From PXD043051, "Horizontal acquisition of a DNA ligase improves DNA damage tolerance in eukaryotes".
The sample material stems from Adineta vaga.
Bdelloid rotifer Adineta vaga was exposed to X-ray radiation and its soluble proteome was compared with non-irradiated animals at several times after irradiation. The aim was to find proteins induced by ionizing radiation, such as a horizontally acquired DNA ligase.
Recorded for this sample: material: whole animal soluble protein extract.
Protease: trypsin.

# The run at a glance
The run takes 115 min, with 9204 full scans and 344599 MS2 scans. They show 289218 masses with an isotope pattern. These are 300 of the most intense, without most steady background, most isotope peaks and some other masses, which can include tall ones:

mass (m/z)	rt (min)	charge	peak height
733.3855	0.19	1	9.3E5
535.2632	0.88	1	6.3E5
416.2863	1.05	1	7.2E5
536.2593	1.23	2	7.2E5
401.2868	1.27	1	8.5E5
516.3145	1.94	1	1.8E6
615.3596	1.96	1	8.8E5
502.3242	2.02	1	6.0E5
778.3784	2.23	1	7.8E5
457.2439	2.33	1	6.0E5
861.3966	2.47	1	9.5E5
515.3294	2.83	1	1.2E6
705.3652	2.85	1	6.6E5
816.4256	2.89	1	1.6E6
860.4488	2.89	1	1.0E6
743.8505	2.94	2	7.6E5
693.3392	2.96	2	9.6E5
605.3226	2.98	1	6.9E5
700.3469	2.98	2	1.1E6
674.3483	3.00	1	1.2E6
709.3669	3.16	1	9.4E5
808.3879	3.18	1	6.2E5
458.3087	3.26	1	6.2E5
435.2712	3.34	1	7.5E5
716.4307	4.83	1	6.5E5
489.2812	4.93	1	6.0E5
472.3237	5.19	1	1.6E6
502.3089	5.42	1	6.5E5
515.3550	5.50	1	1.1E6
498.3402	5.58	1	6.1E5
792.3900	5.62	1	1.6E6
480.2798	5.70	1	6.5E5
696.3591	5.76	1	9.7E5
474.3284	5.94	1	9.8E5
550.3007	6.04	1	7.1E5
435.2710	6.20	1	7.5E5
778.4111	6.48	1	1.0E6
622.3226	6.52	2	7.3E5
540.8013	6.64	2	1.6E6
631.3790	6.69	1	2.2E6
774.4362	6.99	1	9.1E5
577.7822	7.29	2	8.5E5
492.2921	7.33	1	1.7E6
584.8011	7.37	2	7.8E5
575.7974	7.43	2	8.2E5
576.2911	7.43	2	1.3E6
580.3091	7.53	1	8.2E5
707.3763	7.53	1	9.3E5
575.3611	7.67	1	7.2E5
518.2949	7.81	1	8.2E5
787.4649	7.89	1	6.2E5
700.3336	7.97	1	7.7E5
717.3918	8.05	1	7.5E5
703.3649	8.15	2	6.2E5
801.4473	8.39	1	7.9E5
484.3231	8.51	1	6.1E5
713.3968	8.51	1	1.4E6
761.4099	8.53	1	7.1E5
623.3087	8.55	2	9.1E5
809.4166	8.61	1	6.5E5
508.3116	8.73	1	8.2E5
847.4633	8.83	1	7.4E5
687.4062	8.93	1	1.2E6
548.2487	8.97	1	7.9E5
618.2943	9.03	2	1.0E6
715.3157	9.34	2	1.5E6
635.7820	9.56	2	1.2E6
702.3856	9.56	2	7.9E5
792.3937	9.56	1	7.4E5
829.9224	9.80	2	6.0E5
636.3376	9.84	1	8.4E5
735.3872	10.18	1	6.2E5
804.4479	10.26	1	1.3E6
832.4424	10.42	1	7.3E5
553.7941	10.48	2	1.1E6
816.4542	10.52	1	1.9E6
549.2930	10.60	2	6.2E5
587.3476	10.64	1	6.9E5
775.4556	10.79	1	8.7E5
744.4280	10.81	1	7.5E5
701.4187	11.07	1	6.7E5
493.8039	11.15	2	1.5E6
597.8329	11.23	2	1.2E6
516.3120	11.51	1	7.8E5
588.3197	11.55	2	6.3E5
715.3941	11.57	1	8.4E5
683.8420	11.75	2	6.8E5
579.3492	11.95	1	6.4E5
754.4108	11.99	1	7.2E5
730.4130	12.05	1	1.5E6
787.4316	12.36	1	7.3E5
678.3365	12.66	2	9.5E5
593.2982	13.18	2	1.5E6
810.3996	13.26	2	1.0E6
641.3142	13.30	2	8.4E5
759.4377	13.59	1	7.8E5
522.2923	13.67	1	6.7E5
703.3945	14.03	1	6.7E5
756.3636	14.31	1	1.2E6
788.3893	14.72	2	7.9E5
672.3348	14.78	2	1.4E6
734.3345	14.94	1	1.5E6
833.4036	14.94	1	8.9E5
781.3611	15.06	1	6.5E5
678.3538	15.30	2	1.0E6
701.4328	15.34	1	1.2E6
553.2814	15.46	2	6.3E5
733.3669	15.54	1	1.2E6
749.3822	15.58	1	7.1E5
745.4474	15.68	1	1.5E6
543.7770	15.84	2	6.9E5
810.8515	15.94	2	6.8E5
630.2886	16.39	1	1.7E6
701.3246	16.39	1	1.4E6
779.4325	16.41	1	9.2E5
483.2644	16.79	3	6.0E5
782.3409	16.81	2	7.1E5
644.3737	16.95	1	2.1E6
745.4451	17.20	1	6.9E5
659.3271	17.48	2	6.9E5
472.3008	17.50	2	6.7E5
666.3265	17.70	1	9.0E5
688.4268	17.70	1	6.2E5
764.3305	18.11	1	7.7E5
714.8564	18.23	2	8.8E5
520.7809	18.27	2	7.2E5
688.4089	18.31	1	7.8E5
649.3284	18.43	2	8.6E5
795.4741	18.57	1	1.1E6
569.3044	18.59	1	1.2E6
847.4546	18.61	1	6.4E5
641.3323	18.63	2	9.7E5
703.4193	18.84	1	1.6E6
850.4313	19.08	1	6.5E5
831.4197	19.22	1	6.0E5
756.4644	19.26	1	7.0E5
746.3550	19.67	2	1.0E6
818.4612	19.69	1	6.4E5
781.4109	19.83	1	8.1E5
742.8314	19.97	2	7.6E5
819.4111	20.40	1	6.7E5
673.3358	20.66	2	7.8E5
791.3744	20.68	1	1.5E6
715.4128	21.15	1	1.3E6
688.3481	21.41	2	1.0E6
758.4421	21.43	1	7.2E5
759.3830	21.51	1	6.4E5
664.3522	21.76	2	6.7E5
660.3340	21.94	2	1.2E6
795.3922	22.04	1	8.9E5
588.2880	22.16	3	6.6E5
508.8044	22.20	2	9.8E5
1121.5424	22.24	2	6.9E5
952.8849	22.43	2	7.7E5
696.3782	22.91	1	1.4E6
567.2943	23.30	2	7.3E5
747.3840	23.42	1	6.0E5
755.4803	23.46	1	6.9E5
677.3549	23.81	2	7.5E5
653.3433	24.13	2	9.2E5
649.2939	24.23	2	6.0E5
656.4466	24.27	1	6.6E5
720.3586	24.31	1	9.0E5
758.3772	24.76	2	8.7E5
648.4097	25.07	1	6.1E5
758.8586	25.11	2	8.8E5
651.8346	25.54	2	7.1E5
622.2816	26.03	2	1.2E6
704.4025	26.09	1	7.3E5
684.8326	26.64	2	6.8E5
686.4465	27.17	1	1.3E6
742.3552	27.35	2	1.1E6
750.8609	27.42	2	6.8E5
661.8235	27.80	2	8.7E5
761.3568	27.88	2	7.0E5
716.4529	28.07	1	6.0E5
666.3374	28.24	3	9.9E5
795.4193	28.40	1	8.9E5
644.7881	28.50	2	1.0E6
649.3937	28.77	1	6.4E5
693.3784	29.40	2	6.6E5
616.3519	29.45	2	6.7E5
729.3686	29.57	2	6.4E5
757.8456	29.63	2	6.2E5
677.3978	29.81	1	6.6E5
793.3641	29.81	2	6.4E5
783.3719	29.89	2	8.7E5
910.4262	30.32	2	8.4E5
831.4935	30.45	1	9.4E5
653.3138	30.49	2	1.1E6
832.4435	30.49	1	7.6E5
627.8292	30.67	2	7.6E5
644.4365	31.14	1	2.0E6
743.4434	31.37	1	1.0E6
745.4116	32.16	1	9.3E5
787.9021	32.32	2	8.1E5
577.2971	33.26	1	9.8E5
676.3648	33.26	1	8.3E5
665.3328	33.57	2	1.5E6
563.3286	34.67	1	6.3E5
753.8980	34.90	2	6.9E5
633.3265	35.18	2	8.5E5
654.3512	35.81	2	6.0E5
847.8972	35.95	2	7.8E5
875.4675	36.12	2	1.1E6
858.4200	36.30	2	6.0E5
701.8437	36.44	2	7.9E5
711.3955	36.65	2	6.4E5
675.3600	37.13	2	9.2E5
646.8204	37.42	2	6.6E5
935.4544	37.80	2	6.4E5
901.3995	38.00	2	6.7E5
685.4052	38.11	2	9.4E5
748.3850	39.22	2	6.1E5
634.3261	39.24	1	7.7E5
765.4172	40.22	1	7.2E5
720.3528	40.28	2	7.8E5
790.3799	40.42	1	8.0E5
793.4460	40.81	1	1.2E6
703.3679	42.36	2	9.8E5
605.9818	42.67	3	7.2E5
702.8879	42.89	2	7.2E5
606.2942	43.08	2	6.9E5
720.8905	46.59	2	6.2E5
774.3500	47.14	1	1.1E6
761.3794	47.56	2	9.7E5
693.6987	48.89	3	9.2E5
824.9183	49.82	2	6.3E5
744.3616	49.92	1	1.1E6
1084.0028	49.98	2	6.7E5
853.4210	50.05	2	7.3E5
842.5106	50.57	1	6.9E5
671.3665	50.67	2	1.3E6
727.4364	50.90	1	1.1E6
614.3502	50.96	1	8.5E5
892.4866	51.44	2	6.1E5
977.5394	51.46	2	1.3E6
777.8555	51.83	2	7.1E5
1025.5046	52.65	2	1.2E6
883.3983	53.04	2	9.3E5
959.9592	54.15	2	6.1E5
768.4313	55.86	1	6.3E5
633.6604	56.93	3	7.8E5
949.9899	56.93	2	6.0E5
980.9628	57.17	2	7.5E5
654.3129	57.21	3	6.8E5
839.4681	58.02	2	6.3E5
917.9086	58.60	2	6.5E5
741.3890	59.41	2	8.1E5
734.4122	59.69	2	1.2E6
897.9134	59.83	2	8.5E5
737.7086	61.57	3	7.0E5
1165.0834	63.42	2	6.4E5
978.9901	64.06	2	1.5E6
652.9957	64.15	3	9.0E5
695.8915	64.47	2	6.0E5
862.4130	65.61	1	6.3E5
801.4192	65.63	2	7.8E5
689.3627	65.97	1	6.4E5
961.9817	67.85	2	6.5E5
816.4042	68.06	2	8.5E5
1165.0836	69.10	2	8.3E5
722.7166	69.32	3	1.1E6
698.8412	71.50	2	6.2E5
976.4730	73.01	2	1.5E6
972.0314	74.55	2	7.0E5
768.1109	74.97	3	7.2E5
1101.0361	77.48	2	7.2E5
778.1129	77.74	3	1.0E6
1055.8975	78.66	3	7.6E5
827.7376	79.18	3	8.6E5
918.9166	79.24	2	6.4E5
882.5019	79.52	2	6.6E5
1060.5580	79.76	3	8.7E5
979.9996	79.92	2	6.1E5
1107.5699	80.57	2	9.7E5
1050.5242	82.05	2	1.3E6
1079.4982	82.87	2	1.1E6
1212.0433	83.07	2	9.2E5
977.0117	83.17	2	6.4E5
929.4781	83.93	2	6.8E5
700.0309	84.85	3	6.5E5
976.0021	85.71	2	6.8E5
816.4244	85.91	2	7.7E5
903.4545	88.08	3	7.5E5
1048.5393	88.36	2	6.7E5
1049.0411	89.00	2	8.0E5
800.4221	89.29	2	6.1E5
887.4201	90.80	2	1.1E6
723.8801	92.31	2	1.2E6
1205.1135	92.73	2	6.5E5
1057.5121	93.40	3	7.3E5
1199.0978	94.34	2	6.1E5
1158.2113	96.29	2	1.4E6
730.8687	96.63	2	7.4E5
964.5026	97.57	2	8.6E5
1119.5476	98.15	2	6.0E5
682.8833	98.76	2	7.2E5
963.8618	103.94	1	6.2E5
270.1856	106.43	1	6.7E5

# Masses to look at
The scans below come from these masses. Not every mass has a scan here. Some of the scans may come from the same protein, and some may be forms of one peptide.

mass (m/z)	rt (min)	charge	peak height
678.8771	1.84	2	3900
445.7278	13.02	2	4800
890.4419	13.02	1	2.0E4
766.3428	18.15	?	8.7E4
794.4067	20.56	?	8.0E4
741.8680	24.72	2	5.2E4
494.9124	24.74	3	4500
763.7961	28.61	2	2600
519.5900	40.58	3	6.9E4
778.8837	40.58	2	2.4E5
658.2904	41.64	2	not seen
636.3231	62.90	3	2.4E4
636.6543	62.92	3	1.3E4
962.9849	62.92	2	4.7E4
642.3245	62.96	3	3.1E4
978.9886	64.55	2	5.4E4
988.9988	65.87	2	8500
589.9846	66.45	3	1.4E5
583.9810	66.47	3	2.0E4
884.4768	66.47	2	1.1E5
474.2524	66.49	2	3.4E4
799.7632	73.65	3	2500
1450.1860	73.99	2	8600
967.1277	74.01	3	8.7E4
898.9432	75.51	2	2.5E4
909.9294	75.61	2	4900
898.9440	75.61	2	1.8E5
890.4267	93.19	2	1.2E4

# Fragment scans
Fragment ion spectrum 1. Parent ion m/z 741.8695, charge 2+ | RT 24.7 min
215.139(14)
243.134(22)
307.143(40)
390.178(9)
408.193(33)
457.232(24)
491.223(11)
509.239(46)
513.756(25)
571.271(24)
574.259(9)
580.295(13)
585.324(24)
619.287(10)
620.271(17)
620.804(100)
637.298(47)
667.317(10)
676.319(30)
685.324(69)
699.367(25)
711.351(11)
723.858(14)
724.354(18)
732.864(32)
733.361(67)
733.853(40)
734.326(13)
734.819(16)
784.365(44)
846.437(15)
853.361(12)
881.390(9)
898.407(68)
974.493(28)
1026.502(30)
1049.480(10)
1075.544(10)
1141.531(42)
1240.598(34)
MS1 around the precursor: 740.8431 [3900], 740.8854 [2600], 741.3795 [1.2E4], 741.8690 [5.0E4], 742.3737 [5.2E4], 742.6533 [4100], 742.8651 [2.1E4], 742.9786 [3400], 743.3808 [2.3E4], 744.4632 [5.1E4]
Sequences that fit:
1. IEVDKNFQTTC(+57.02)K - likely, 75%
Peak identities:
ion	m/z
a2	215.139
b2	243.134
y2	307.143
y3-H2O	390.178
y3	408.193
b4	457.232
y4-H2O	491.223
y4	509.239
y8^2	513.756
y9^2	571.271
b5	585.324
y5-H2O	619.287
y5-NH3	620.271
y10^2	620.804
y5	637.298
y11-H2O^2	676.319
y11^2	685.324
b6	699.367
prec-H2O^2	732.864
prec-NH3^2	733.361
y6	784.365
b7	846.437
y7-NH3	881.390
y7	898.407
b8	974.493
y8	1026.502
b9	1075.544
y9	1141.531
y10	1240.598

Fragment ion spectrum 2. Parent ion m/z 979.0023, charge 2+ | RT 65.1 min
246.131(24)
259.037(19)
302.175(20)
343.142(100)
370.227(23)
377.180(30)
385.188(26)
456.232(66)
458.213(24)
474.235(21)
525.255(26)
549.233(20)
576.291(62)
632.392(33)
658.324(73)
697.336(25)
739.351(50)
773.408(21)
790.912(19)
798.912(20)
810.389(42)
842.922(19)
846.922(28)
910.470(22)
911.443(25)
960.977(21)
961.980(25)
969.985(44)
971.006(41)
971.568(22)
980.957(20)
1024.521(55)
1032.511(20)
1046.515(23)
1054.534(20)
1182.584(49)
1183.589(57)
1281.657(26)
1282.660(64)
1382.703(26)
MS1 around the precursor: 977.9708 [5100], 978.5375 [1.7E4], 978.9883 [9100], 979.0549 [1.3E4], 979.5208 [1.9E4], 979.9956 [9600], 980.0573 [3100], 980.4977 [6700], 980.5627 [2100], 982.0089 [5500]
Sequences that fit:
1. C(+57.02)LSLTTLSAVTAYHYTR - confident, 99%
Source protein: phosphatidylserine decarboxylase (EDS130_LOCUS19715, A0A814NLU3, Adineta ricciae)
Peak identities:
ion	m/z
a2	246.131
b3-H2O	343.142
b4-H2O	456.232
b4	474.235
y4	576.291
b6-H2O	658.324
y5	739.351
y14^2	798.912
y6	810.389
y7	911.443
prec-H2O^2	969.985
y11	1281.657
y12	1382.703

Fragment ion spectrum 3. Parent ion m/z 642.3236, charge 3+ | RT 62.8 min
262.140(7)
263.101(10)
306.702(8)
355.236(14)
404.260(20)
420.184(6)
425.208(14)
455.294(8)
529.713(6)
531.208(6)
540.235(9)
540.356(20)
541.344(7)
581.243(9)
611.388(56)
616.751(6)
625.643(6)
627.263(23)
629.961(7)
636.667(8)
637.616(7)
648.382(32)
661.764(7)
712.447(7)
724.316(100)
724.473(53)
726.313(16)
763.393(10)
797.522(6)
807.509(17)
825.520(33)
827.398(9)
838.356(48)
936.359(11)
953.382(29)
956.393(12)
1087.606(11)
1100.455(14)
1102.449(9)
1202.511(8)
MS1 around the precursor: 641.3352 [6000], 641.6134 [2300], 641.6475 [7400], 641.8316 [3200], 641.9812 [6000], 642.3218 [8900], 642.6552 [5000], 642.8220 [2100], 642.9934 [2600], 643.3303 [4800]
Sequences that fit:
1. KQGLLALTFDNPSDYDK - confident, 99%
Source protein: Aconitate hydratase, mitochondrial (XAT740_LOCUS6923, A0A813XQ30, Adineta ricciae)
Peak identities:
ion	m/z
y2	262.140
FD internal	263.101
GLLA internal	355.236
b8-H2O^2	404.260
y3	425.208
y4	540.235
b5	540.356
b6	611.388
y5	627.263
y6	724.316
b7	724.473
a8	797.522
b8-H2O	807.509
b8	825.520
y7	838.356
y8-NH3	936.359
y8	953.382
b10	1087.606
y9	1100.455

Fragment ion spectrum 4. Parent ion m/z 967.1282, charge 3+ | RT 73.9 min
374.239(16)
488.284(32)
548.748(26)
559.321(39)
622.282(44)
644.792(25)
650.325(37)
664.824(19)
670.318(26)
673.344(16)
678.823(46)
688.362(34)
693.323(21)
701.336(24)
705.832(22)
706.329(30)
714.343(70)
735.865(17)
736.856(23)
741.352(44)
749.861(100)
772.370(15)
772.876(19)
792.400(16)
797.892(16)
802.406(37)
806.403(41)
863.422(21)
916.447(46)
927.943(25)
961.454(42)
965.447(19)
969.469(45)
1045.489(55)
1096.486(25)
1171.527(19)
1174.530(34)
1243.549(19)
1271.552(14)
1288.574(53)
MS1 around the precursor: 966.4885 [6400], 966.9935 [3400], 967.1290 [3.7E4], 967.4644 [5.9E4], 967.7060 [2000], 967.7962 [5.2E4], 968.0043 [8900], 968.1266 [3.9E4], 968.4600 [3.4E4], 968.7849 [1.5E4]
Sequences that fit: no reliable match

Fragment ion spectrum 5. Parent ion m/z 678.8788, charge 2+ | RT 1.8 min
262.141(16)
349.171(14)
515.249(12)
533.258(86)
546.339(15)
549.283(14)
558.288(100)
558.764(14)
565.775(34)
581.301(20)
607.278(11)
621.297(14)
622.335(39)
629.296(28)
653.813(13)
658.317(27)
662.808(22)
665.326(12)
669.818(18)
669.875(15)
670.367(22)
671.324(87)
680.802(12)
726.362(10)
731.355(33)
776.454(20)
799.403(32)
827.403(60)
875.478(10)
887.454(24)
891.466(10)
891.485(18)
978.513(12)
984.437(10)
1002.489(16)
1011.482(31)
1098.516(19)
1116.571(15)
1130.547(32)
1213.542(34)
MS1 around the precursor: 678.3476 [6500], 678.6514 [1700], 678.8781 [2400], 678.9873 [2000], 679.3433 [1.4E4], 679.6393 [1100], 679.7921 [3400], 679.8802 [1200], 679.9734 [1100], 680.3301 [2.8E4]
Sequences that fit:
1. IKHSDGKTETIK - confident, 99%
Source protein: Aconitate hydratase, mitochondrial (XAT740_LOCUS6923, A0A813XQ30, Adineta ricciae) (or a close relative)
Peak identities:
ion	m/z
b10^2	549.283
y10^2	558.288
b5	581.301
b6-NH3	621.297
y11^2	622.335
prec-H2O^2	669.875
prec-NH3^2	670.367
y7	776.454
y8	891.485
y9	978.513

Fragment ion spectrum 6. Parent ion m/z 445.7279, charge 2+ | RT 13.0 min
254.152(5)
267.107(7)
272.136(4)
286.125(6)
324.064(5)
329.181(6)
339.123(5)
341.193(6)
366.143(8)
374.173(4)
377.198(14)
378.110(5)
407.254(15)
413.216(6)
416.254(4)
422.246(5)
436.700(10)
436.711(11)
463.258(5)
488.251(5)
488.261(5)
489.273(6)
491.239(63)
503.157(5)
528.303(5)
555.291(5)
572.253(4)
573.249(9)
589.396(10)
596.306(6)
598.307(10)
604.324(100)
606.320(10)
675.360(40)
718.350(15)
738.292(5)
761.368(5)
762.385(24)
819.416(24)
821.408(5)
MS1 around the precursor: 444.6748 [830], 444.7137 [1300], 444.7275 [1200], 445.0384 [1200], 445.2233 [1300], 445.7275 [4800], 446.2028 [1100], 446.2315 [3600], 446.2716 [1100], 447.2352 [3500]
Sequences that fit:
1. AGSALNAMR - confident, 99%
Source protein: Aconitate hydratase, mitochondrial (XAT740_LOCUS6923, A0A813XQ30, Adineta ricciae)
Peak identities:
ion	m/z
GSAL internal	329.181
y3	377.198
y4	491.239
y5	604.324
y6	675.360
y7	762.385
y8	819.416

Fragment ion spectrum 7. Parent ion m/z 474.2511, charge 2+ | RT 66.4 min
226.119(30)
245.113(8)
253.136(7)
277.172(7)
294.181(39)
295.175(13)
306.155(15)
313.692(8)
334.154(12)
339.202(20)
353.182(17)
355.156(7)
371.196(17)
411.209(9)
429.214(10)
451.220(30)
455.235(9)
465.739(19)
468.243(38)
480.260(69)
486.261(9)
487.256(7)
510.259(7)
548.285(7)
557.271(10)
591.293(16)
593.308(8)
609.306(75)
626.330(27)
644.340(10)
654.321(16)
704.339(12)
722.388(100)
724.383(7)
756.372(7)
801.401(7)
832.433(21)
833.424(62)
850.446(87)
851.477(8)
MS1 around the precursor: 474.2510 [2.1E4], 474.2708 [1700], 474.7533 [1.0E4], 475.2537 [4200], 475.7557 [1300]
Sequences that fit:
1. PQIEWFK - confident, 99%
Source protein: Aconitate hydratase, mitochondrial (XAT740_LOCUS6923, A0A813XQ30, Adineta ricciae)
Peak identities:
ion	m/z
b2	226.119
y2	294.181
WF internal	334.154
b3	339.202
y5-NH3^2	353.182
IEW internal	429.214
b4-NH3	451.220
prec-NH3^2	465.739
b4	468.243
y3	480.260
QIEW internal	557.271
y4-H2O	591.293
y4	609.306
a5	626.330
b5	654.321
y5	722.388
b6	801.401
y6-H2O	832.433
y6-NH3	833.424
y6	850.446

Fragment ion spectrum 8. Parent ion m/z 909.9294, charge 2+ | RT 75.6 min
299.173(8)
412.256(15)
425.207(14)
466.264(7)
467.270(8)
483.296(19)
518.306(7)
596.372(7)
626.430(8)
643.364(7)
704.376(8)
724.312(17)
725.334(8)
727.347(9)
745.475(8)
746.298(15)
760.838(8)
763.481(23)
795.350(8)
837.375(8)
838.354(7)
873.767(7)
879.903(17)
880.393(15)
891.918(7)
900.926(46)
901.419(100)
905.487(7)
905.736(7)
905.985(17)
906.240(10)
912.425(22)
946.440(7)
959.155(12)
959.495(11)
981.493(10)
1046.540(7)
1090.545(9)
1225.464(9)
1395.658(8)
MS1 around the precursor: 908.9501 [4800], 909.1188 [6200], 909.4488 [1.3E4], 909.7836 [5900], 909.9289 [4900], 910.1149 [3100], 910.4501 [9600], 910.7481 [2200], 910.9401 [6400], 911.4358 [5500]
Sequences that fit:
1. QGLLALTFDNPSDYDK, carrying a sodium ion in place of a proton (+21.982 Da) at an undetermined site - possible, 40%
Source protein: Aconitate hydratase, mitochondrial (XAT740_LOCUS6923, A0A813XQ30, Adineta ricciae), if the peptide is right
Peak identities:
ion	m/z
b3	299.173
b4	412.256
y3	425.207
b5-NH3	466.264
b5	483.296
b6	596.372
y6	724.312
y13^2	760.838
y15-NH3^2	837.375
y7	838.354
prec-H2O^2	900.926
prec-NH3^2	901.419
b9	981.493

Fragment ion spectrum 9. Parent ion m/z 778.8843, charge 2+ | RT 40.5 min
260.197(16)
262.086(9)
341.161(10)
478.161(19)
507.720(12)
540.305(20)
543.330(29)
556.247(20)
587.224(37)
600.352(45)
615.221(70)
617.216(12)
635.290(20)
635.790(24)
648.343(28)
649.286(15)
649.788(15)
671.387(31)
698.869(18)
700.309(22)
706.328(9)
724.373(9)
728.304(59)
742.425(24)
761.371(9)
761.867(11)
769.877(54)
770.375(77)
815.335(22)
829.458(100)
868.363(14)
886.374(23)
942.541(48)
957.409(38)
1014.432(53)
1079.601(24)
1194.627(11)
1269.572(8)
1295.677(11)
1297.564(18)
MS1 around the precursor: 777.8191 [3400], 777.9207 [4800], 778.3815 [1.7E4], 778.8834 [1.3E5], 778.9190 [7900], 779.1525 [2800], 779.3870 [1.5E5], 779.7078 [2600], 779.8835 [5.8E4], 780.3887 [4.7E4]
Sequences that fit:
1. C(+57.02)TTDHISAAGPWLK - confident, 99%
Source protein: Aconitate hydratase, mitochondrial (XAT740_LOCUS6923, A0A813XQ30, Adineta ricciae)
Peak identities:
ion	m/z
y2	260.197
b2	262.086
GPW internal	341.161
b4	478.161
b10^2	507.720
y10^2	540.305
y4	543.330
b11^2	556.247
a5	587.224
y5	600.352
b5	615.221
y12^2	648.343
b12^2	649.286
b12^2 isotope	649.788
y6	671.387
y13^2	698.869
a6	700.309
b6	728.304
y7	742.425
prec-H2O^2	769.877
prec-NH3^2	770.375
b7	815.335
y8	829.458
b8-H2O	868.363
b8	886.374
y9	942.541
b9	957.409
b10	1014.432
y10	1079.601
y11	1194.627
a12	1269.572
y12	1295.677
b12	1297.564

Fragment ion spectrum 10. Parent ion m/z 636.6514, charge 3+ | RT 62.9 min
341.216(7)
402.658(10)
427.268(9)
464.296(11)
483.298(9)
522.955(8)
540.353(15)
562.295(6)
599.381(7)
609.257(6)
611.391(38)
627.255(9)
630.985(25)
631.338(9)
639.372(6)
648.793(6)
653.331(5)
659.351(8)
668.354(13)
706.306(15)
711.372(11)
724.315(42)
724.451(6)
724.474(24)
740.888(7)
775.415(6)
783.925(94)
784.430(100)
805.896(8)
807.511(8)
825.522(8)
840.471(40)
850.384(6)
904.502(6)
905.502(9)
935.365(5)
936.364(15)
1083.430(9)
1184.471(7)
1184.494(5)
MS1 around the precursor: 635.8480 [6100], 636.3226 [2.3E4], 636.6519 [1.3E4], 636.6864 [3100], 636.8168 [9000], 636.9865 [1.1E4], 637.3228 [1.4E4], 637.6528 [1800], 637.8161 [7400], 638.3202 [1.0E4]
Relative to scan 3, this peptide measures about 17.02 Da lighter. Recurring here: scan 3's b5, b6, b7, b8 and y6. Shifted by that mass: scan 3's y8 to 936.364, y9 to 1083.430.
Sequences that fit:
1. KQGLLALTFDN(-17.03)PSDYDK - likely, 75%
Source protein: Aconitate hydratase, mitochondrial (XAT740_LOCUS6923, A0A813XQ30, Adineta ricciae), if the peptide is right
Peak identities:
ion	m/z
y7-NH3^2	402.658
b4	427.268
b5	540.353
y5-H2O	609.257
b6	611.391
prec-NH3^3	630.985
y6-H2O	706.306
y6	724.315
b7	724.474
b8-H2O	807.511
b8	825.522
y8	936.364
y9	1083.430
y10	1184.471

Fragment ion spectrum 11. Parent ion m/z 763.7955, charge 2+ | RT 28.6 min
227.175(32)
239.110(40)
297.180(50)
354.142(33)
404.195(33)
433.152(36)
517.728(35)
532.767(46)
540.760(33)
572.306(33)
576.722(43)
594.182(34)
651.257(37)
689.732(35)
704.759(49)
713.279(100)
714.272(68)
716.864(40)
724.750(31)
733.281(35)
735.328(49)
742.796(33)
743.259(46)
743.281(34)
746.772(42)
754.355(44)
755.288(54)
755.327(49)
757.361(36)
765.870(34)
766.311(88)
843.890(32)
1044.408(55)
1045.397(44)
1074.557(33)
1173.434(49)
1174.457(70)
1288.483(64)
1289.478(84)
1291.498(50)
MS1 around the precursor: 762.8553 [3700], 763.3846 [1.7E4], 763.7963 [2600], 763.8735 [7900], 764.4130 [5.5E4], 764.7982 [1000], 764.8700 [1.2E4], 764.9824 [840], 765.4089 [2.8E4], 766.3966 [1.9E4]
Sequences that fit:
1. THDEANMMFC(+57.02)DR - probable, 90%
Source protein: PHD-type domain-containing protein (EDS130_LOCUS1976, A0A813NXC8, Adineta ricciae)
Peak identities:
ion	m/z
b2	239.110
b3	354.142
y3-NH3	433.152
y11-NH3^2	704.759
y11^2	713.279
prec-NH3^2	755.288
y8	1044.408
y9	1173.434
y10	1288.483
y10 isotope	1289.478

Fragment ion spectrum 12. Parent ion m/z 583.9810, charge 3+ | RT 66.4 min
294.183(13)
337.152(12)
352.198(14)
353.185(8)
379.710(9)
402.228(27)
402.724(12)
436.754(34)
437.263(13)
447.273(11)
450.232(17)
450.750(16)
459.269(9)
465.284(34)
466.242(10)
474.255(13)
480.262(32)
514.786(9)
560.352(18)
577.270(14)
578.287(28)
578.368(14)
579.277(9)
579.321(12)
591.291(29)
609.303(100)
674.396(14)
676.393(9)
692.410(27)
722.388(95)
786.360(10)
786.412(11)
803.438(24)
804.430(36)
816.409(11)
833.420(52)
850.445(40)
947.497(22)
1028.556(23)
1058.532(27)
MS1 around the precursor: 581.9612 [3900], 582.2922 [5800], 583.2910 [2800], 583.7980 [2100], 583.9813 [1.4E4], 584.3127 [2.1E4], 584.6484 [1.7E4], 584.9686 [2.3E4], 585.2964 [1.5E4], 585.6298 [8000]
Relative to scan 7, the neutral mass is about 802.43 Da heavier. The two peak together, so the shorter may have broken off the longer in the ion source. Recurring here: scan 7's y2, y3, y4, y5 and y6. Shifted by that mass: that scan's b2 to 1028.556 (b9 here).
Sequences that fit:
1. LLHTLNE(-18.01)PQIEWFK - probable, 90%
Source protein: Aconitate hydratase, mitochondrial (XAT740_LOCUS6923, A0A813XQ30, Adineta ricciae)
Peak identities:
ion	m/z
y2	294.183
E(-18.01)PQ internal	337.152
LHT internal	352.198
y5-NH3^2	353.185
b7^2	402.228
b4-H2O	447.273
E(-18.01)PQI internal	450.232
b8^2	450.750
b4	465.284
HTLN internal	466.242
y7^2	474.255
y3	480.262
b9^2	514.786
b5-H2O	560.352
y9-NH3^2	578.287
b5	578.368
y4-H2O	591.291
y4	609.303
b6-H2O	674.396
b6	692.410
y5	722.388
b7-NH3	786.412
b7	803.438
y6-NH3	833.420
y6	850.445
y7	947.497
b9	1028.556
y8	1058.532

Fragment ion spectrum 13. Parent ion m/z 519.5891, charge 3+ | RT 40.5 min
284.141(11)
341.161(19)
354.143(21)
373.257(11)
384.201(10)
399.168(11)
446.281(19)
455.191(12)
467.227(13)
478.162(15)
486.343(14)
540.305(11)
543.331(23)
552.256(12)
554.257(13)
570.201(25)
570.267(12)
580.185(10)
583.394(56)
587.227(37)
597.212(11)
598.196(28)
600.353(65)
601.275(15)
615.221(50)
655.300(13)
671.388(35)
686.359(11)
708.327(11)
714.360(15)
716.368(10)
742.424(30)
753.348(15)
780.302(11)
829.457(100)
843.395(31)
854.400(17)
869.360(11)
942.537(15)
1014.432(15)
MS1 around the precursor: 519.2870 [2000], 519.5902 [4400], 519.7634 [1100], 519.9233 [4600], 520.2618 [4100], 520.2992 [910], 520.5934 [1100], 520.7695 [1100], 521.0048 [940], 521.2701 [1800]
The same neutral mass as scan 9, in a different charge state and at about the same time. The peaks in common include that scan's b10, y4, y5, y6, y7, y8, y9 and y10^2.
Sequences that fit:
1. C(+57.02)TTDHISAAGPWLK - confident, 99%
Source protein: Aconitate hydratase, mitochondrial (XAT740_LOCUS6923, A0A813XQ30, Adineta ricciae)
Peak identities:
ion	m/z
PW internal	284.141
GPW internal	341.161
TDH internal	354.143
b7-H2O^2	399.168
y3	446.281
TTDH internal	455.191
TDHI internal	467.227
b4	478.162
y10^2	540.305
y4	543.331
a5	587.227
b5-H2O	597.212
y5	600.353
b5	615.221
y6	671.388
y7	742.424
y8	829.457
y9	942.537
b10	1014.432

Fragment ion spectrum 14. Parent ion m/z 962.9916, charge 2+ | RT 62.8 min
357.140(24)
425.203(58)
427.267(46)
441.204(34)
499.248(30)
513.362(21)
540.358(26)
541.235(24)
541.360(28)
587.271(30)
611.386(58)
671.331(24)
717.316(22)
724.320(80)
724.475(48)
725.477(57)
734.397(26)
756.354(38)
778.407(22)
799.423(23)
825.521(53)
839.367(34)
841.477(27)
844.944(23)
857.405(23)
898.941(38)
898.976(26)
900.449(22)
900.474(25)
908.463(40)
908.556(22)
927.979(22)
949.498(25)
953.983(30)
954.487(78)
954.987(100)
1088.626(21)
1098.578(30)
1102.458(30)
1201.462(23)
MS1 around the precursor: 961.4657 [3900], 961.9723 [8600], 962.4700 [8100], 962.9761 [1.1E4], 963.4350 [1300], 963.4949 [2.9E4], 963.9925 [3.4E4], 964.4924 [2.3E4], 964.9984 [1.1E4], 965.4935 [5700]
Same neutral mass as scan 3, at another charge and at about the same time. Shared peaks include scan 3's b5, b6, b7, b8, y3 and y6.
Sequences that fit:
1. KQGLLALTFDNPSDYDK - confident, 99%
Source protein: Aconitate hydratase, mitochondrial (XAT740_LOCUS6923, A0A813XQ30, Adineta ricciae)
Peak identities:
ion	m/z
y3	425.203
b4	427.267
b5	540.358
b6	611.386
y6	724.320
b7	724.475
b8	825.521
y16^2	898.941
prec-H2O^2	953.983
prec-NH3^2	954.487
prec-NH3^2 isotope	954.987

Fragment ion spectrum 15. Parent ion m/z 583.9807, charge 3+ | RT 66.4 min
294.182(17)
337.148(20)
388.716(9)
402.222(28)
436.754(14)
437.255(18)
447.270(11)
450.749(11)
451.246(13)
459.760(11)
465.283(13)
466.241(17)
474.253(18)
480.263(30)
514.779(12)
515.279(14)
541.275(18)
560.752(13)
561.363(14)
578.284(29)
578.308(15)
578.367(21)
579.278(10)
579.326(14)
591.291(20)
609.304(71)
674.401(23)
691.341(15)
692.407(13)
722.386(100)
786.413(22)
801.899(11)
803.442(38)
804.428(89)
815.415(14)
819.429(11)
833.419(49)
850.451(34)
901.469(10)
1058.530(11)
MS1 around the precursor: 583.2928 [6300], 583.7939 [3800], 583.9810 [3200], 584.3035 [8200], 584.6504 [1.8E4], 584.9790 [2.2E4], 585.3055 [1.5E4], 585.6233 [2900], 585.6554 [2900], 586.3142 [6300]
Same precursor as scan 12 and at about the same time. The peaks in common include that scan's b9^2, y2, y3, y4, y5, y6, y7^2 and y8.
Sequences that fit:
1. LLHTLNE(-18.01)PQIEWFK - probable, 90%
Source protein: Aconitate hydratase, mitochondrial (XAT740_LOCUS6923, A0A813XQ30, Adineta ricciae)
Peak identities:
ion	m/z
y2	294.182
b7^2	402.222
b4-H2O	447.270
b8^2	450.749
b4	465.283
HTLN internal	466.241
y7^2	474.253
y3	480.263
b9^2	514.779
b9^2 isotope	515.279
y9-NH3^2	578.284
prec-NH3^3	578.308
b5	578.367
y4-H2O	591.291
y4	609.304
b6-H2O	674.401
b6	692.407
y5	722.386
b7-NH3	786.413
b7	803.442
y6-NH3	833.419
y6	850.451
y8	1058.530

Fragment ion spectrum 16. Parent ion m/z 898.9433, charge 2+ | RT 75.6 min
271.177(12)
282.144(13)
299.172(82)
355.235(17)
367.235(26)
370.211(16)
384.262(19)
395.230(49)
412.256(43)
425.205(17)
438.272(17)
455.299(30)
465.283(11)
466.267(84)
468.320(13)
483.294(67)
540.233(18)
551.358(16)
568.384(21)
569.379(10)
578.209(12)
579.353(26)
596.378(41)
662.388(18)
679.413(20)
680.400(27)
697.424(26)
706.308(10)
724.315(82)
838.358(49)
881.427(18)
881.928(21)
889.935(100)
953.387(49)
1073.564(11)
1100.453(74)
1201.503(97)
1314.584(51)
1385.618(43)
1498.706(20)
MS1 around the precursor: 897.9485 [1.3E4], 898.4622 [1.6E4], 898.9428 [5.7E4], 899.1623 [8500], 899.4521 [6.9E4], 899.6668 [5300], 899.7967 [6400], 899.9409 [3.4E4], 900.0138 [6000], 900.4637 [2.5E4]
Compared with scan 3, this peptide measures about 128.08 Da lighter. The peaks in common include that scan's y3, y4, y6, y7, y8 and y9.
Sequences that fit:
1. QGLLALTFDNPSDYDK - confident, 99%
Source protein: Aconitate hydratase, mitochondrial (XAT740_LOCUS6923, A0A813XQ30, Adineta ricciae)
Peak identities:
ion	m/z
a3	271.177
b3-NH3	282.144
b3	299.172
GLLA internal	355.235
a4	384.262
b4-NH3	395.230
b4	412.256
y3	425.205
a5	455.299
b5-H2O	465.283
b5-NH3	466.267
b5	483.294
y4	540.233
a6	568.384
PSDYD internal	578.209
b6-NH3	579.353
b6	596.378
b7-H2O	679.413
b7-NH3	680.400
b7	697.424
y6-H2O	706.308
y6	724.315
y7	838.358
prec-H2O^2	889.935
y8	953.387
b10	1073.564
y9	1100.453
y10	1201.503
y11	1314.584
y12	1385.618
y13	1498.706

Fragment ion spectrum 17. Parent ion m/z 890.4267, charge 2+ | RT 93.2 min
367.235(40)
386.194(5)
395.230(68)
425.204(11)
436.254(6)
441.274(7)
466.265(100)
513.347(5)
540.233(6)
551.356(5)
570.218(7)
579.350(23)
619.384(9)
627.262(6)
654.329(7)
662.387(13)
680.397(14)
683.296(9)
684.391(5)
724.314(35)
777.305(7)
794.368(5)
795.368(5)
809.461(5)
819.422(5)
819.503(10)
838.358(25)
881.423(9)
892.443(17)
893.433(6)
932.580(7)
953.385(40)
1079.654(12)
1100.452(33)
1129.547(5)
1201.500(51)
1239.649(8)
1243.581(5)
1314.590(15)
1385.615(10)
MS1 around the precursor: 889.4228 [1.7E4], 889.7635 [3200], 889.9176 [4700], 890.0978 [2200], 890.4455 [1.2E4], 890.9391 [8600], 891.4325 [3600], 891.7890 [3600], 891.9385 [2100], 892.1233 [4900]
Relative to scan 16, this peptide measures about 17.03 Da lighter. Recurring here: that scan's y4, y6, y7, y8, y9, y10, y11 and y12. Shifted by that mass: that scan's b4 to 395.230, b5 to 466.265, b6 to 579.350, b7 to 680.397.
Sequences that fit:
1. (-17.03)-QGLLALTFDNPSDYDK - confident, 99%
Source protein: Aconitate hydratase, mitochondrial (XAT740_LOCUS6923, A0A813XQ30, Adineta ricciae)
Peak identities:
ion	m/z
a4	367.235
b4	395.230
y3	425.204
b5	466.265
y4	540.233
a6	551.356
b6	579.350
y5	627.262
b7-H2O	662.387
b7	680.397
y6	724.314
b8-H2O	809.461
y7	838.358
prec-H2O^2	881.423
y8	953.385
y9	1100.452
y10	1201.500
y11	1314.590
y12	1385.615
Probable co-eluting peptide: IVLDVGSGTGILSMFAAK (2+, m/z 889.99): y4 436.254, b4 441.274, y6 654.329, b7 684.391

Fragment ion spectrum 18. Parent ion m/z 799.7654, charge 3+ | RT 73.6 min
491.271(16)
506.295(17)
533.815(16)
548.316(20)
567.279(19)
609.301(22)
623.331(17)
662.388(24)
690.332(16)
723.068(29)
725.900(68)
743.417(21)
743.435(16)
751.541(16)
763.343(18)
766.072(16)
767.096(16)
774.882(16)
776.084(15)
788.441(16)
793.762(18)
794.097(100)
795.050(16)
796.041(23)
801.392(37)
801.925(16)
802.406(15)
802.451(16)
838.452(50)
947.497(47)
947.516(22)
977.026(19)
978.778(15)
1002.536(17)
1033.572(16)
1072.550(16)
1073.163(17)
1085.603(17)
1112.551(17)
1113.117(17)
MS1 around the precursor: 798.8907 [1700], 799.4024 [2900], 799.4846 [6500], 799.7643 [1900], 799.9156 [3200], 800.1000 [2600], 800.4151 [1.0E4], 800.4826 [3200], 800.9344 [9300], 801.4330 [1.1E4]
Sequences that fit:
1. TETIK(+57.02)LLHTLNEPQIEWFK - unlikely, 35%
Source protein: Aconitate hydratase, mitochondrial (XAT740_LOCUS6923, A0A813XQ30, Adineta ricciae), if the peptide is right
Peak identities:
ion	m/z
y4	609.301
y17^3	723.068
b12^2	725.900
prec-H2O^3	793.762
PQIEWF internal	801.392
b14^2	838.452
y7	947.497
y15^2	977.026
y16^2	1033.572

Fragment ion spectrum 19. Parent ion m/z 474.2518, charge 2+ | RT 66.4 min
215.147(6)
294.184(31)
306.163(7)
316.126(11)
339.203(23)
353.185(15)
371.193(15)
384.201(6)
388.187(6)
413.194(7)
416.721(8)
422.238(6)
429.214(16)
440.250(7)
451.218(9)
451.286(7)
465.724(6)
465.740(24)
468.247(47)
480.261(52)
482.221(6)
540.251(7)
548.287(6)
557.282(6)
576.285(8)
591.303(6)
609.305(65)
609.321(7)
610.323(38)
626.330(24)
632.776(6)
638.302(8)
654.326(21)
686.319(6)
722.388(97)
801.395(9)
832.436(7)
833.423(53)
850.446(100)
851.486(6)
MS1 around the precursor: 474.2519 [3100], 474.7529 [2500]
Same precursor as scan 7 and at about the same time. Recurring here: scan 7's b4, b5, b6, y2, y3, y4, y5 and y6.
Sequences that fit:
1. PQIEWFK - confident, 99%
Source protein: Aconitate hydratase, mitochondrial (XAT740_LOCUS6923, A0A813XQ30, Adineta ricciae)
Peak identities:
ion	m/z
y2	294.184
b3	339.203
y5-NH3^2	353.185
QIE internal	371.193
y6-H2O^2	416.721
IEW internal	429.214
a4	440.250
b4-NH3	451.218
prec-NH3^2	465.740
b4	468.247
y3	480.261
IEWF internal	576.285
y4	609.305
a5	626.330
b5	654.326
y5	722.388
b6	801.395
y6-H2O	832.436
y6-NH3	833.423
y6	850.446

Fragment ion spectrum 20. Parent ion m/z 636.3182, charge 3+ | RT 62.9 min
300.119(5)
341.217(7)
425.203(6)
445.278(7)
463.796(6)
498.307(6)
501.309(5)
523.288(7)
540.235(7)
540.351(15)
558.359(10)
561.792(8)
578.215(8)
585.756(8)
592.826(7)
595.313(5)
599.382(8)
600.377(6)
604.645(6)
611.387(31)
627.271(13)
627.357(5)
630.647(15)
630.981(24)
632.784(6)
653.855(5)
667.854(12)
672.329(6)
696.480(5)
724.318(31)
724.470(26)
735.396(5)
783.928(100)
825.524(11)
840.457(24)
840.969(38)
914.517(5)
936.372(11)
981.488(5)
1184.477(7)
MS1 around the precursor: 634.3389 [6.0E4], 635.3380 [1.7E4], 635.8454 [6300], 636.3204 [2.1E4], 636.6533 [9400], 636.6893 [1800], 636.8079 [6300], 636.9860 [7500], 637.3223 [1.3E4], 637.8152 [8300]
Compared with scan 3, the neutral mass is about 18.02 Da lighter. The peaks in common include that scan's b5, b6, b7, b8, y3, y4, y5 and y6.
Sequences that fit:
1. KQGLLALTFD(-18.01)NPSDYDK - likely, 65%
2. KQGLLALT(-18.01)FDNPSDYDK - unlikely, 20%
Source protein: Aconitate hydratase, mitochondrial (XAT740_LOCUS6923, A0A813XQ30, Adineta ricciae)
Peak identities for the first candidate:
ion	m/z
PSD internal	300.119
y3	425.203
y4	540.235
b5	540.351
PSDYD internal	578.215
b6	611.387
y5	627.271
prec-NH3^3	630.647
prec-NH3^3 isotope	630.981
a7	696.480
y6	724.318
b7	724.470
b8	825.524

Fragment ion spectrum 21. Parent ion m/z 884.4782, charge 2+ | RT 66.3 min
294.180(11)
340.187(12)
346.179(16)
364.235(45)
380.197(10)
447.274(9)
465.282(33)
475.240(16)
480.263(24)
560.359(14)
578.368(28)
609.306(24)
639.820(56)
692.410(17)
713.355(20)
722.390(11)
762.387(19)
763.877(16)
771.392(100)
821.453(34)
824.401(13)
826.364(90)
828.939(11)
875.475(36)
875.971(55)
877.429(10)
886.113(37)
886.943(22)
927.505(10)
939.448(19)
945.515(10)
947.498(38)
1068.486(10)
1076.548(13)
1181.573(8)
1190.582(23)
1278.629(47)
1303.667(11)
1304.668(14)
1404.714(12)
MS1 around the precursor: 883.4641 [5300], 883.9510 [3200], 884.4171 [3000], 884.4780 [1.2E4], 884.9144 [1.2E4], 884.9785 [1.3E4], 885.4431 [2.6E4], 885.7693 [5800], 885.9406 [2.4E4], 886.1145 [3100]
Against scan 12, this peptide measures about 18.02 Da heavier. The peaks in common include that scan's b4, b5, b6, y2, y3, y4, y5 and y7. Shifted by that mass: that scan's b7 to 821.453, y8 to 1076.548.
Sequences that fit:
1. LLHTLNEPQIEWFK - confident, 99%
Source protein: Aconitate hydratase, mitochondrial (XAT740_LOCUS6923, A0A813XQ30, Adineta ricciae)
Peak identities:
ion	m/z
y2	294.180
b3	364.235
b4-H2O	447.274
b4	465.282
y3	480.263
b5-H2O	560.359
b5	578.368
y4	609.306
b6	692.410
y5	722.390
y12-H2O^2	762.387
y12^2	771.392
b7	821.453
prec-H2O^2	875.475
prec-NH3^2	875.971
y7	947.498
y8	1076.548
y9	1190.582
y10	1303.667
y10 isotope	1304.668
y11	1404.714

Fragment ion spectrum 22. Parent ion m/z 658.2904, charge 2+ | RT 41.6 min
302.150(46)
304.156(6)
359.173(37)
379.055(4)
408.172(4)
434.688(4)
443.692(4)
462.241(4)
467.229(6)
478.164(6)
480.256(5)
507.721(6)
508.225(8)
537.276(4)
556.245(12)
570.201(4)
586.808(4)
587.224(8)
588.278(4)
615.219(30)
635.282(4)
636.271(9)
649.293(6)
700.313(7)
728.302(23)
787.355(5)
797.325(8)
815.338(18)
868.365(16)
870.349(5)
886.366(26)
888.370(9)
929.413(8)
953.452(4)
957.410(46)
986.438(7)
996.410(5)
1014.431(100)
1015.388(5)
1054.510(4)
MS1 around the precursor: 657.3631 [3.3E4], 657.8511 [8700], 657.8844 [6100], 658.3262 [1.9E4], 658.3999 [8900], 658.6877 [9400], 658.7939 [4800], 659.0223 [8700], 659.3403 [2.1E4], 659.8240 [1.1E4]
Against scan 13, this peptide measures about 241.18 Da lighter. Shared peaks include scan 13's b4, b5 and b10. Moved by the same mass: that scan's y4 to 302.150 (y2 here), y5 to 359.173 (y3 here), y8 to 588.278 (y6 here).
Sequences that fit:
1. C(+57.02)TTDHISAAGPW - confident, 99%
Source protein: Aconitate hydratase, mitochondrial (XAT740_LOCUS6923, A0A813XQ30, Adineta ricciae)
Peak identities:
ion	m/z
y2	302.150
y3	359.173
b7^2	408.172
b8-H2O^2	434.688
b8^2	443.692
b4	478.164
b10^2	507.721
b11^2	556.245
a5	587.224
y6	588.278
b5	615.219
prec-H2O^2	649.293
a6	700.313
b6	728.302
b7-H2O	797.325
b7	815.338
b8-H2O	868.365
b8	886.366
a9	929.413
y9	953.452
b9	957.410
a10	986.438
b10-H2O	996.410
b10	1014.431
y10	1054.510

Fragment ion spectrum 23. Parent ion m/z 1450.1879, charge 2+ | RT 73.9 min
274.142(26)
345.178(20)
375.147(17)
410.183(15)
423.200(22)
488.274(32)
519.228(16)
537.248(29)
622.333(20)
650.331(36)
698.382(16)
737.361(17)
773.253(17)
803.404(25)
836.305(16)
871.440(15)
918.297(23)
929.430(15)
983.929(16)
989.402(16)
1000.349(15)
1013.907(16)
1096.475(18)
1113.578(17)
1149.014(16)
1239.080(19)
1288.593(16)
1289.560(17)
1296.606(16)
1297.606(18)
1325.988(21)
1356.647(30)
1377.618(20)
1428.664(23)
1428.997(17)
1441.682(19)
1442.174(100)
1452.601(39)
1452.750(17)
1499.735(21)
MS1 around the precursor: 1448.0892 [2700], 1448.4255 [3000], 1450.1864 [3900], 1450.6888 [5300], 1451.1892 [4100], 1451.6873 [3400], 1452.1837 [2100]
Sequences that fit:
1. GHLDNISNNMFIAAVNEENNE(+14.02)ANNIK - unlikely, 10%
2. GHLDNISNNMFIAAVNE(+14.02)ENNEANNIK - unlikely, 10%
3. GHLDNISNNMFIAAVNEE(+14.02)NNEANNIK - unlikely, 10%
Source protein: Aconitate hydratase, mitochondrial (XAT740_LOCUS6923, A0A813XQ30, Adineta ricciae), if the peptide is right
Peak identities for the first candidate:
ion	m/z
b4	423.200
y4	488.274
b5-H2O	519.228
b5	537.248
a6	622.333
b6	650.331
b7	737.361
b10	1096.475
y22^2	1239.080
y23^2	1296.606
b12	1356.647
prec-NH3^2	1441.682

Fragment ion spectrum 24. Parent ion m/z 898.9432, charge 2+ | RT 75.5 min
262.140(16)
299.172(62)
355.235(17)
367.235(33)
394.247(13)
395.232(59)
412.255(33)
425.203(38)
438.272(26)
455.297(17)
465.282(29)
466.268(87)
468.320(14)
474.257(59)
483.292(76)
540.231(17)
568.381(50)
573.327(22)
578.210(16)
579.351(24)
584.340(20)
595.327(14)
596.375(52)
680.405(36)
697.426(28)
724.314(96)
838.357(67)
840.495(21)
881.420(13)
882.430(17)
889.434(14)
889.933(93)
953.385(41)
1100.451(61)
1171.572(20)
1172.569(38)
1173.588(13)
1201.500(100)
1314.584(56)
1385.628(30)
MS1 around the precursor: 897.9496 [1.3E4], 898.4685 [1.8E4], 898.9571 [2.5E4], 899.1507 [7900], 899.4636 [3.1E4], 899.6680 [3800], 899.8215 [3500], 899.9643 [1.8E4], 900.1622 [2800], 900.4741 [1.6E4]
The same precursor as scan 16 and at about the same time. Shared peaks include that scan's y4, y6, y7, y8, y9, y10, y11 and y12.
Sequences that fit:
1. QGLLALTFDNPSDYDK - confident, 99%
Source protein: Aconitate hydratase, mitochondrial (XAT740_LOCUS6923, A0A813XQ30, Adineta ricciae)
Peak identities:
ion	m/z
y2	262.140
b3	299.172
GLLA internal	355.235
b4-H2O	394.247
b4-NH3	395.232
b4	412.255
y3	425.203
a5	455.297
b5-H2O	465.282
b5-NH3	466.268
b5	483.292
y4	540.231
a6	568.381
PSDYD internal	578.210
b6-NH3	579.351
b6	596.375
b7	697.426
y6	724.314
y7	838.357
prec-H2O^2	889.933
y8	953.385
y9	1100.451
y10	1201.500
y11	1314.584
y12	1385.628

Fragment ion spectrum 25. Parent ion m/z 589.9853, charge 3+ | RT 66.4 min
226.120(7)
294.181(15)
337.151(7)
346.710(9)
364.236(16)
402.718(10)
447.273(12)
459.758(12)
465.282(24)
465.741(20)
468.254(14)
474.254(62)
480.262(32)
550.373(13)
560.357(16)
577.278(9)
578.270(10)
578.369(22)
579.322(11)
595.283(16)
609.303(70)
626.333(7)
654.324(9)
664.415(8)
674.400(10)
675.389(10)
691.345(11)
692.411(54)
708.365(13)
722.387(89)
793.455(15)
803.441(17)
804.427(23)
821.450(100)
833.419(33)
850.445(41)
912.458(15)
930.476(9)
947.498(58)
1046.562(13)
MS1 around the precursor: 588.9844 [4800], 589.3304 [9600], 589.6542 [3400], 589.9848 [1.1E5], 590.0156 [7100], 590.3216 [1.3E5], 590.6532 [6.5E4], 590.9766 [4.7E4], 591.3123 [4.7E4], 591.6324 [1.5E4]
Same neutral mass as scan 21, at another charge and at about the same time. The peaks in common include scan 21's b5, b6, b7, y2, y3, y4, y5 and y7.
Sequences that fit:
1. LLHTLNEPQIEWFK - confident, 99%
Source protein: Aconitate hydratase, mitochondrial (XAT740_LOCUS6923, A0A813XQ30, Adineta ricciae)
Peak identities:
ion	m/z
PQ internal	226.120
y2	294.181
b6^2	346.710
b3	364.236
b7-NH3^2	402.718
b4-H2O	447.273
b8^2	459.758
b4	465.282
y7-NH3^2	465.741
y7^2	474.254
y3	480.262
a5	550.373
b5-H2O	560.357
b5	578.369
y4	609.303
PQIEW internal	654.324
a6	664.415
b6-H2O	674.400
b6-NH3	675.389
b6	692.411
y5	722.387
a7	793.455
b7-H2O	803.441
b7-NH3	804.427
b7	821.450
y6-NH3	833.419
y6	850.445
y7-NH3	930.476
y7	947.498
b9	1046.562

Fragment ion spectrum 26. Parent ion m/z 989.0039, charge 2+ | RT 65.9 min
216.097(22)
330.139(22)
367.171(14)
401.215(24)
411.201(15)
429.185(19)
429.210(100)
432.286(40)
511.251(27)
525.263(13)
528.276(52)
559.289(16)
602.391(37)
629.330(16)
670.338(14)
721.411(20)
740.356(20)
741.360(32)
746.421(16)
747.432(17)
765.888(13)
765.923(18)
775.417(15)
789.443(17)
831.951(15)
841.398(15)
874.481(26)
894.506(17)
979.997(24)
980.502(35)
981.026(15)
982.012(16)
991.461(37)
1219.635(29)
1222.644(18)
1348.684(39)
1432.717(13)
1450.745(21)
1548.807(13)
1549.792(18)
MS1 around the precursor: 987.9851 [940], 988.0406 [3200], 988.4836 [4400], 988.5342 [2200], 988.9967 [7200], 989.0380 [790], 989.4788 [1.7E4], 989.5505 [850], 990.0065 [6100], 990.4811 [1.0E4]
Sequences that fit:
1. SQNVVTETQC(+57.02)DLGLTALK - probable, 90%
Source protein: PHD-type domain-containing protein (EDS130_LOCUS1976, A0A813NXC8, Adineta ricciae)
Peak identities:
ion	m/z
b2	216.097
b3	330.139
a4	401.215
b4-H2O	411.201
b4	429.210
y4	432.286
b5-NH3	511.251
b5	528.276
y6	602.391
b6	629.330
b7-H2O	740.356
y14-H2O^2	765.888
b8-H2O	841.398
prec-H2O^2	979.997
prec-NH3^2	980.502
y11	1219.635
y12	1348.684
y13-NH3	1432.717
y14	1548.807

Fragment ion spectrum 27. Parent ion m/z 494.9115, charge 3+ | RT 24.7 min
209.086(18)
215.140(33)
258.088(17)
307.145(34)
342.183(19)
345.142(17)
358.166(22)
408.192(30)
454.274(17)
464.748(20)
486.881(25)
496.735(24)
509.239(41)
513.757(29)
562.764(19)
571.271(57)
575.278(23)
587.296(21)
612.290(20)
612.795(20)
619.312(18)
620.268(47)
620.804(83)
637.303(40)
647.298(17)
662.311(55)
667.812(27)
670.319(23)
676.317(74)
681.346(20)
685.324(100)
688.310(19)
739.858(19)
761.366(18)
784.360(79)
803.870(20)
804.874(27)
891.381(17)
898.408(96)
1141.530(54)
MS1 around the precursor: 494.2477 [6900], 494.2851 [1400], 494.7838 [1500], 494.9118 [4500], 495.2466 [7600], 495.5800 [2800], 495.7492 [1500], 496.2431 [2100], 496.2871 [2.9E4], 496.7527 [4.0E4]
Sequences that fit:
1. IEVDKNFQTTC(+57.02)K - likely, 75%
Peak identities:
ion	m/z
a2	215.140
y2	307.145
y3	408.192
y4	509.239
y8^2	513.757
y9-NH3^2	562.764
y9^2	571.271
y10-NH3^2	612.290
y10-NH3^2 isotope	612.795
y5-NH3	620.268
y10^2	620.804
y5	637.303
y11-H2O^2	676.317
y11^2	685.324
y6	784.360
y7	898.408
y9	1141.530

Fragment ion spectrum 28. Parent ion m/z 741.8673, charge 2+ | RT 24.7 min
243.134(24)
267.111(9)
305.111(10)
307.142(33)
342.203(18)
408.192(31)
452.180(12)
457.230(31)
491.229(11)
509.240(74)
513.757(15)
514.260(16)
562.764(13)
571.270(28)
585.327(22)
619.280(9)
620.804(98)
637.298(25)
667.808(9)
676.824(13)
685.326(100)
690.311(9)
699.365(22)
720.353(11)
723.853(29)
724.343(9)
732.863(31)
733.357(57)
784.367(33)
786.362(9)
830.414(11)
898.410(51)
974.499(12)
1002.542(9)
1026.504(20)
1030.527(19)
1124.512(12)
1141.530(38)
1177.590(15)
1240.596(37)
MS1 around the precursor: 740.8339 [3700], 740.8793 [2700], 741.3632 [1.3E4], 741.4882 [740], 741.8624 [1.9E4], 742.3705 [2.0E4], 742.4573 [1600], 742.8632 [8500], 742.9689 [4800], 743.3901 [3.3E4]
Sequences that fit:
1. IEVDKNFQTTC(+57.02)K - likely, 75%
Peak identities:
ion	m/z
b2	243.134
y2	307.142
b3	342.203
y3	408.192
b4	457.230
y4-H2O	491.229
y4	509.240
y8^2	513.757
y8^2 isotope	514.260
y9^2	571.270
b5	585.327
y10^2	620.804
y5	637.298
y11^2	685.326
b6	699.365
prec-H2O^2	732.863
prec-NH3^2	733.357
y6	784.367
y7	898.410
b8	974.499
y8	1026.504
y9-NH3	1124.512
y9	1141.530
y10	1240.596

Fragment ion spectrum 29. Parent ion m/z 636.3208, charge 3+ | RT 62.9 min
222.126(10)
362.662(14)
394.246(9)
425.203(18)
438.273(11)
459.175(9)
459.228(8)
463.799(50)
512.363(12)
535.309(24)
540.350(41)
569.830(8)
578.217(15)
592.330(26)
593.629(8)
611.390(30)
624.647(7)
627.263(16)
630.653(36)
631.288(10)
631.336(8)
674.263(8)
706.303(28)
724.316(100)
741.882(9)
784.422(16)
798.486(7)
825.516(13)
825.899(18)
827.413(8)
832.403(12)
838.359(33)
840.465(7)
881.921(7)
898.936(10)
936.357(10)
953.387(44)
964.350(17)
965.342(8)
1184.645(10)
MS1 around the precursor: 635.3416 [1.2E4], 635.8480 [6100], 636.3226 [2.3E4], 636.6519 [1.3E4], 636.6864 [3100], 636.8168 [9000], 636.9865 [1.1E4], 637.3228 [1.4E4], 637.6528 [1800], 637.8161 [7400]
Relative to scan 3, this peptide measures about 18.01 Da lighter. Shared peaks include that scan's b5, b6, y3, y5, y6, y7 and y8.
Sequences that fit:
1. KQGLLALT(-18.01)FDNPSDYDK - possible, 60%
Source protein: Aconitate hydratase, mitochondrial (XAT740_LOCUS6923, A0A813XQ30, Adineta ricciae), if the peptide is right
Peak identities:
ion	m/z
y6^2	362.662
y3	425.203
LT(-18.01)FD internal	459.228
b10^2	535.309
b5	540.350
b11^2	592.330
y16^3	593.629
b6	611.390
y5	627.263
prec-NH3^3	630.653
y6-H2O	706.303
y6	724.316
b14^2	741.882
y15^2	825.899
y7	838.359
y8-NH3	936.357
y8	953.387

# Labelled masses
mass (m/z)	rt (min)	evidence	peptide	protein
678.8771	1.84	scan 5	IKHSDGKTETIK	Aconitate hydratase, mitochondrial (A0A813XQ30) (or a close relative)
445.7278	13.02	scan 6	AGSALNAMR	Aconitate hydratase, mitochondrial (A0A813XQ30)
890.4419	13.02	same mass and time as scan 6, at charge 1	AGSALNAMR	Aconitate hydratase, mitochondrial (A0A813XQ30)
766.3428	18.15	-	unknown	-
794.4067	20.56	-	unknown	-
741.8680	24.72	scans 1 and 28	IEVDKNFQTTC(+57.02)K (uncertain)	-
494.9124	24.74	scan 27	IEVDKNFQTTC(+57.02)K (uncertain)	-
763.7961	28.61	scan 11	THDEANMMFC(+57.02)DR	PHD-type domain-containing protein (A0A813NXC8)
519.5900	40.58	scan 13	C(+57.02)TTDHISAAGPWLK	Aconitate hydratase, mitochondrial (A0A813XQ30)
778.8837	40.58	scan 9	C(+57.02)TTDHISAAGPWLK	Aconitate hydratase, mitochondrial (A0A813XQ30)
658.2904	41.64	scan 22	C(+57.02)TTDHISAAGPW	Aconitate hydratase, mitochondrial (A0A813XQ30)
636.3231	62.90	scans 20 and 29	KQGLLALTFD(-18.01)NPSDYDK (site uncertain)	Aconitate hydratase, mitochondrial (A0A813XQ30)
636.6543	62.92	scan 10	KQGLLALTFDN(-17.03)PSDYDK (uncertain)	Aconitate hydratase, mitochondrial (A0A813XQ30), if the peptide is right
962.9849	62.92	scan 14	KQGLLALTFDNPSDYDK	Aconitate hydratase, mitochondrial (A0A813XQ30)
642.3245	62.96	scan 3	KQGLLALTFDNPSDYDK	Aconitate hydratase, mitochondrial (A0A813XQ30)
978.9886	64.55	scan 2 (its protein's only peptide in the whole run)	C(+57.02)LSLTTLSAVTAYHYTR	phosphatidylserine decarboxylase (A0A814NLU3) (rests on one peptide)
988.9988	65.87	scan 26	SQNVVTETQC(+57.02)DLGLTALK	PHD-type domain-containing protein (A0A813NXC8)
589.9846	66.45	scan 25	LLHTLNEPQIEWFK	Aconitate hydratase, mitochondrial (A0A813XQ30)
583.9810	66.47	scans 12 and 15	LLHTLNE(-18.01)PQIEWFK	Aconitate hydratase, mitochondrial (A0A813XQ30)
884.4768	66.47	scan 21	LLHTLNEPQIEWFK	Aconitate hydratase, mitochondrial (A0A813XQ30)
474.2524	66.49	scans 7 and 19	PQIEWFK	Aconitate hydratase, mitochondrial (A0A813XQ30)
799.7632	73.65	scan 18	TETIK(+57.02)LLHTLNEPQIEWFK (only a guess)	Aconitate hydratase, mitochondrial (A0A813XQ30), if the peptide is right
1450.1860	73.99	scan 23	GHLDNISNNMFIAAVNEENNE(+14.02)ANNIK (only a guess)	Aconitate hydratase, mitochondrial (A0A813XQ30), if the peptide is right
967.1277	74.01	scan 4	unknown	-
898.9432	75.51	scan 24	QGLLALTFDNPSDYDK	Aconitate hydratase, mitochondrial (A0A813XQ30)
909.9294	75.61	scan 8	QGLLALTFDNPSDYDK, carrying a sodium ion in place of a proton (+21.982 Da) at an undetermined site (only a guess)	Aconitate hydratase, mitochondrial (A0A813XQ30), if the peptide is right
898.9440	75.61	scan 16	QGLLALTFDNPSDYDK	Aconitate hydratase, mitochondrial (A0A813XQ30)
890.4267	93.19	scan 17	(-17.03)-QGLLALTFDNPSDYDK	Aconitate hydratase, mitochondrial (A0A813XQ30)

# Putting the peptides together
- Scans 3, 5, 6, 7, 9, 12, 13, 14, 15, 16, 17, 19, 20, 21, 22, 24 and 25: 8 peptides of Aconitate hydratase, mitochondrial (XAT740_LOCUS6923, A0A813XQ30, Adineta ricciae). These scans cover residues 605-618, 714-730 and 755-789 of its 803 residues. 1 of the peptides could also come from a close relative. Scans 8, 10, 18, 23 and 29 may belong here too.
- Scans 11 and 26: 2 peptides of PHD-type domain-containing protein (EDS130_LOCUS1976, A0A813NXC8, Adineta ricciae). These scans cover residues 143-160 and 475-486 of its 629 residues.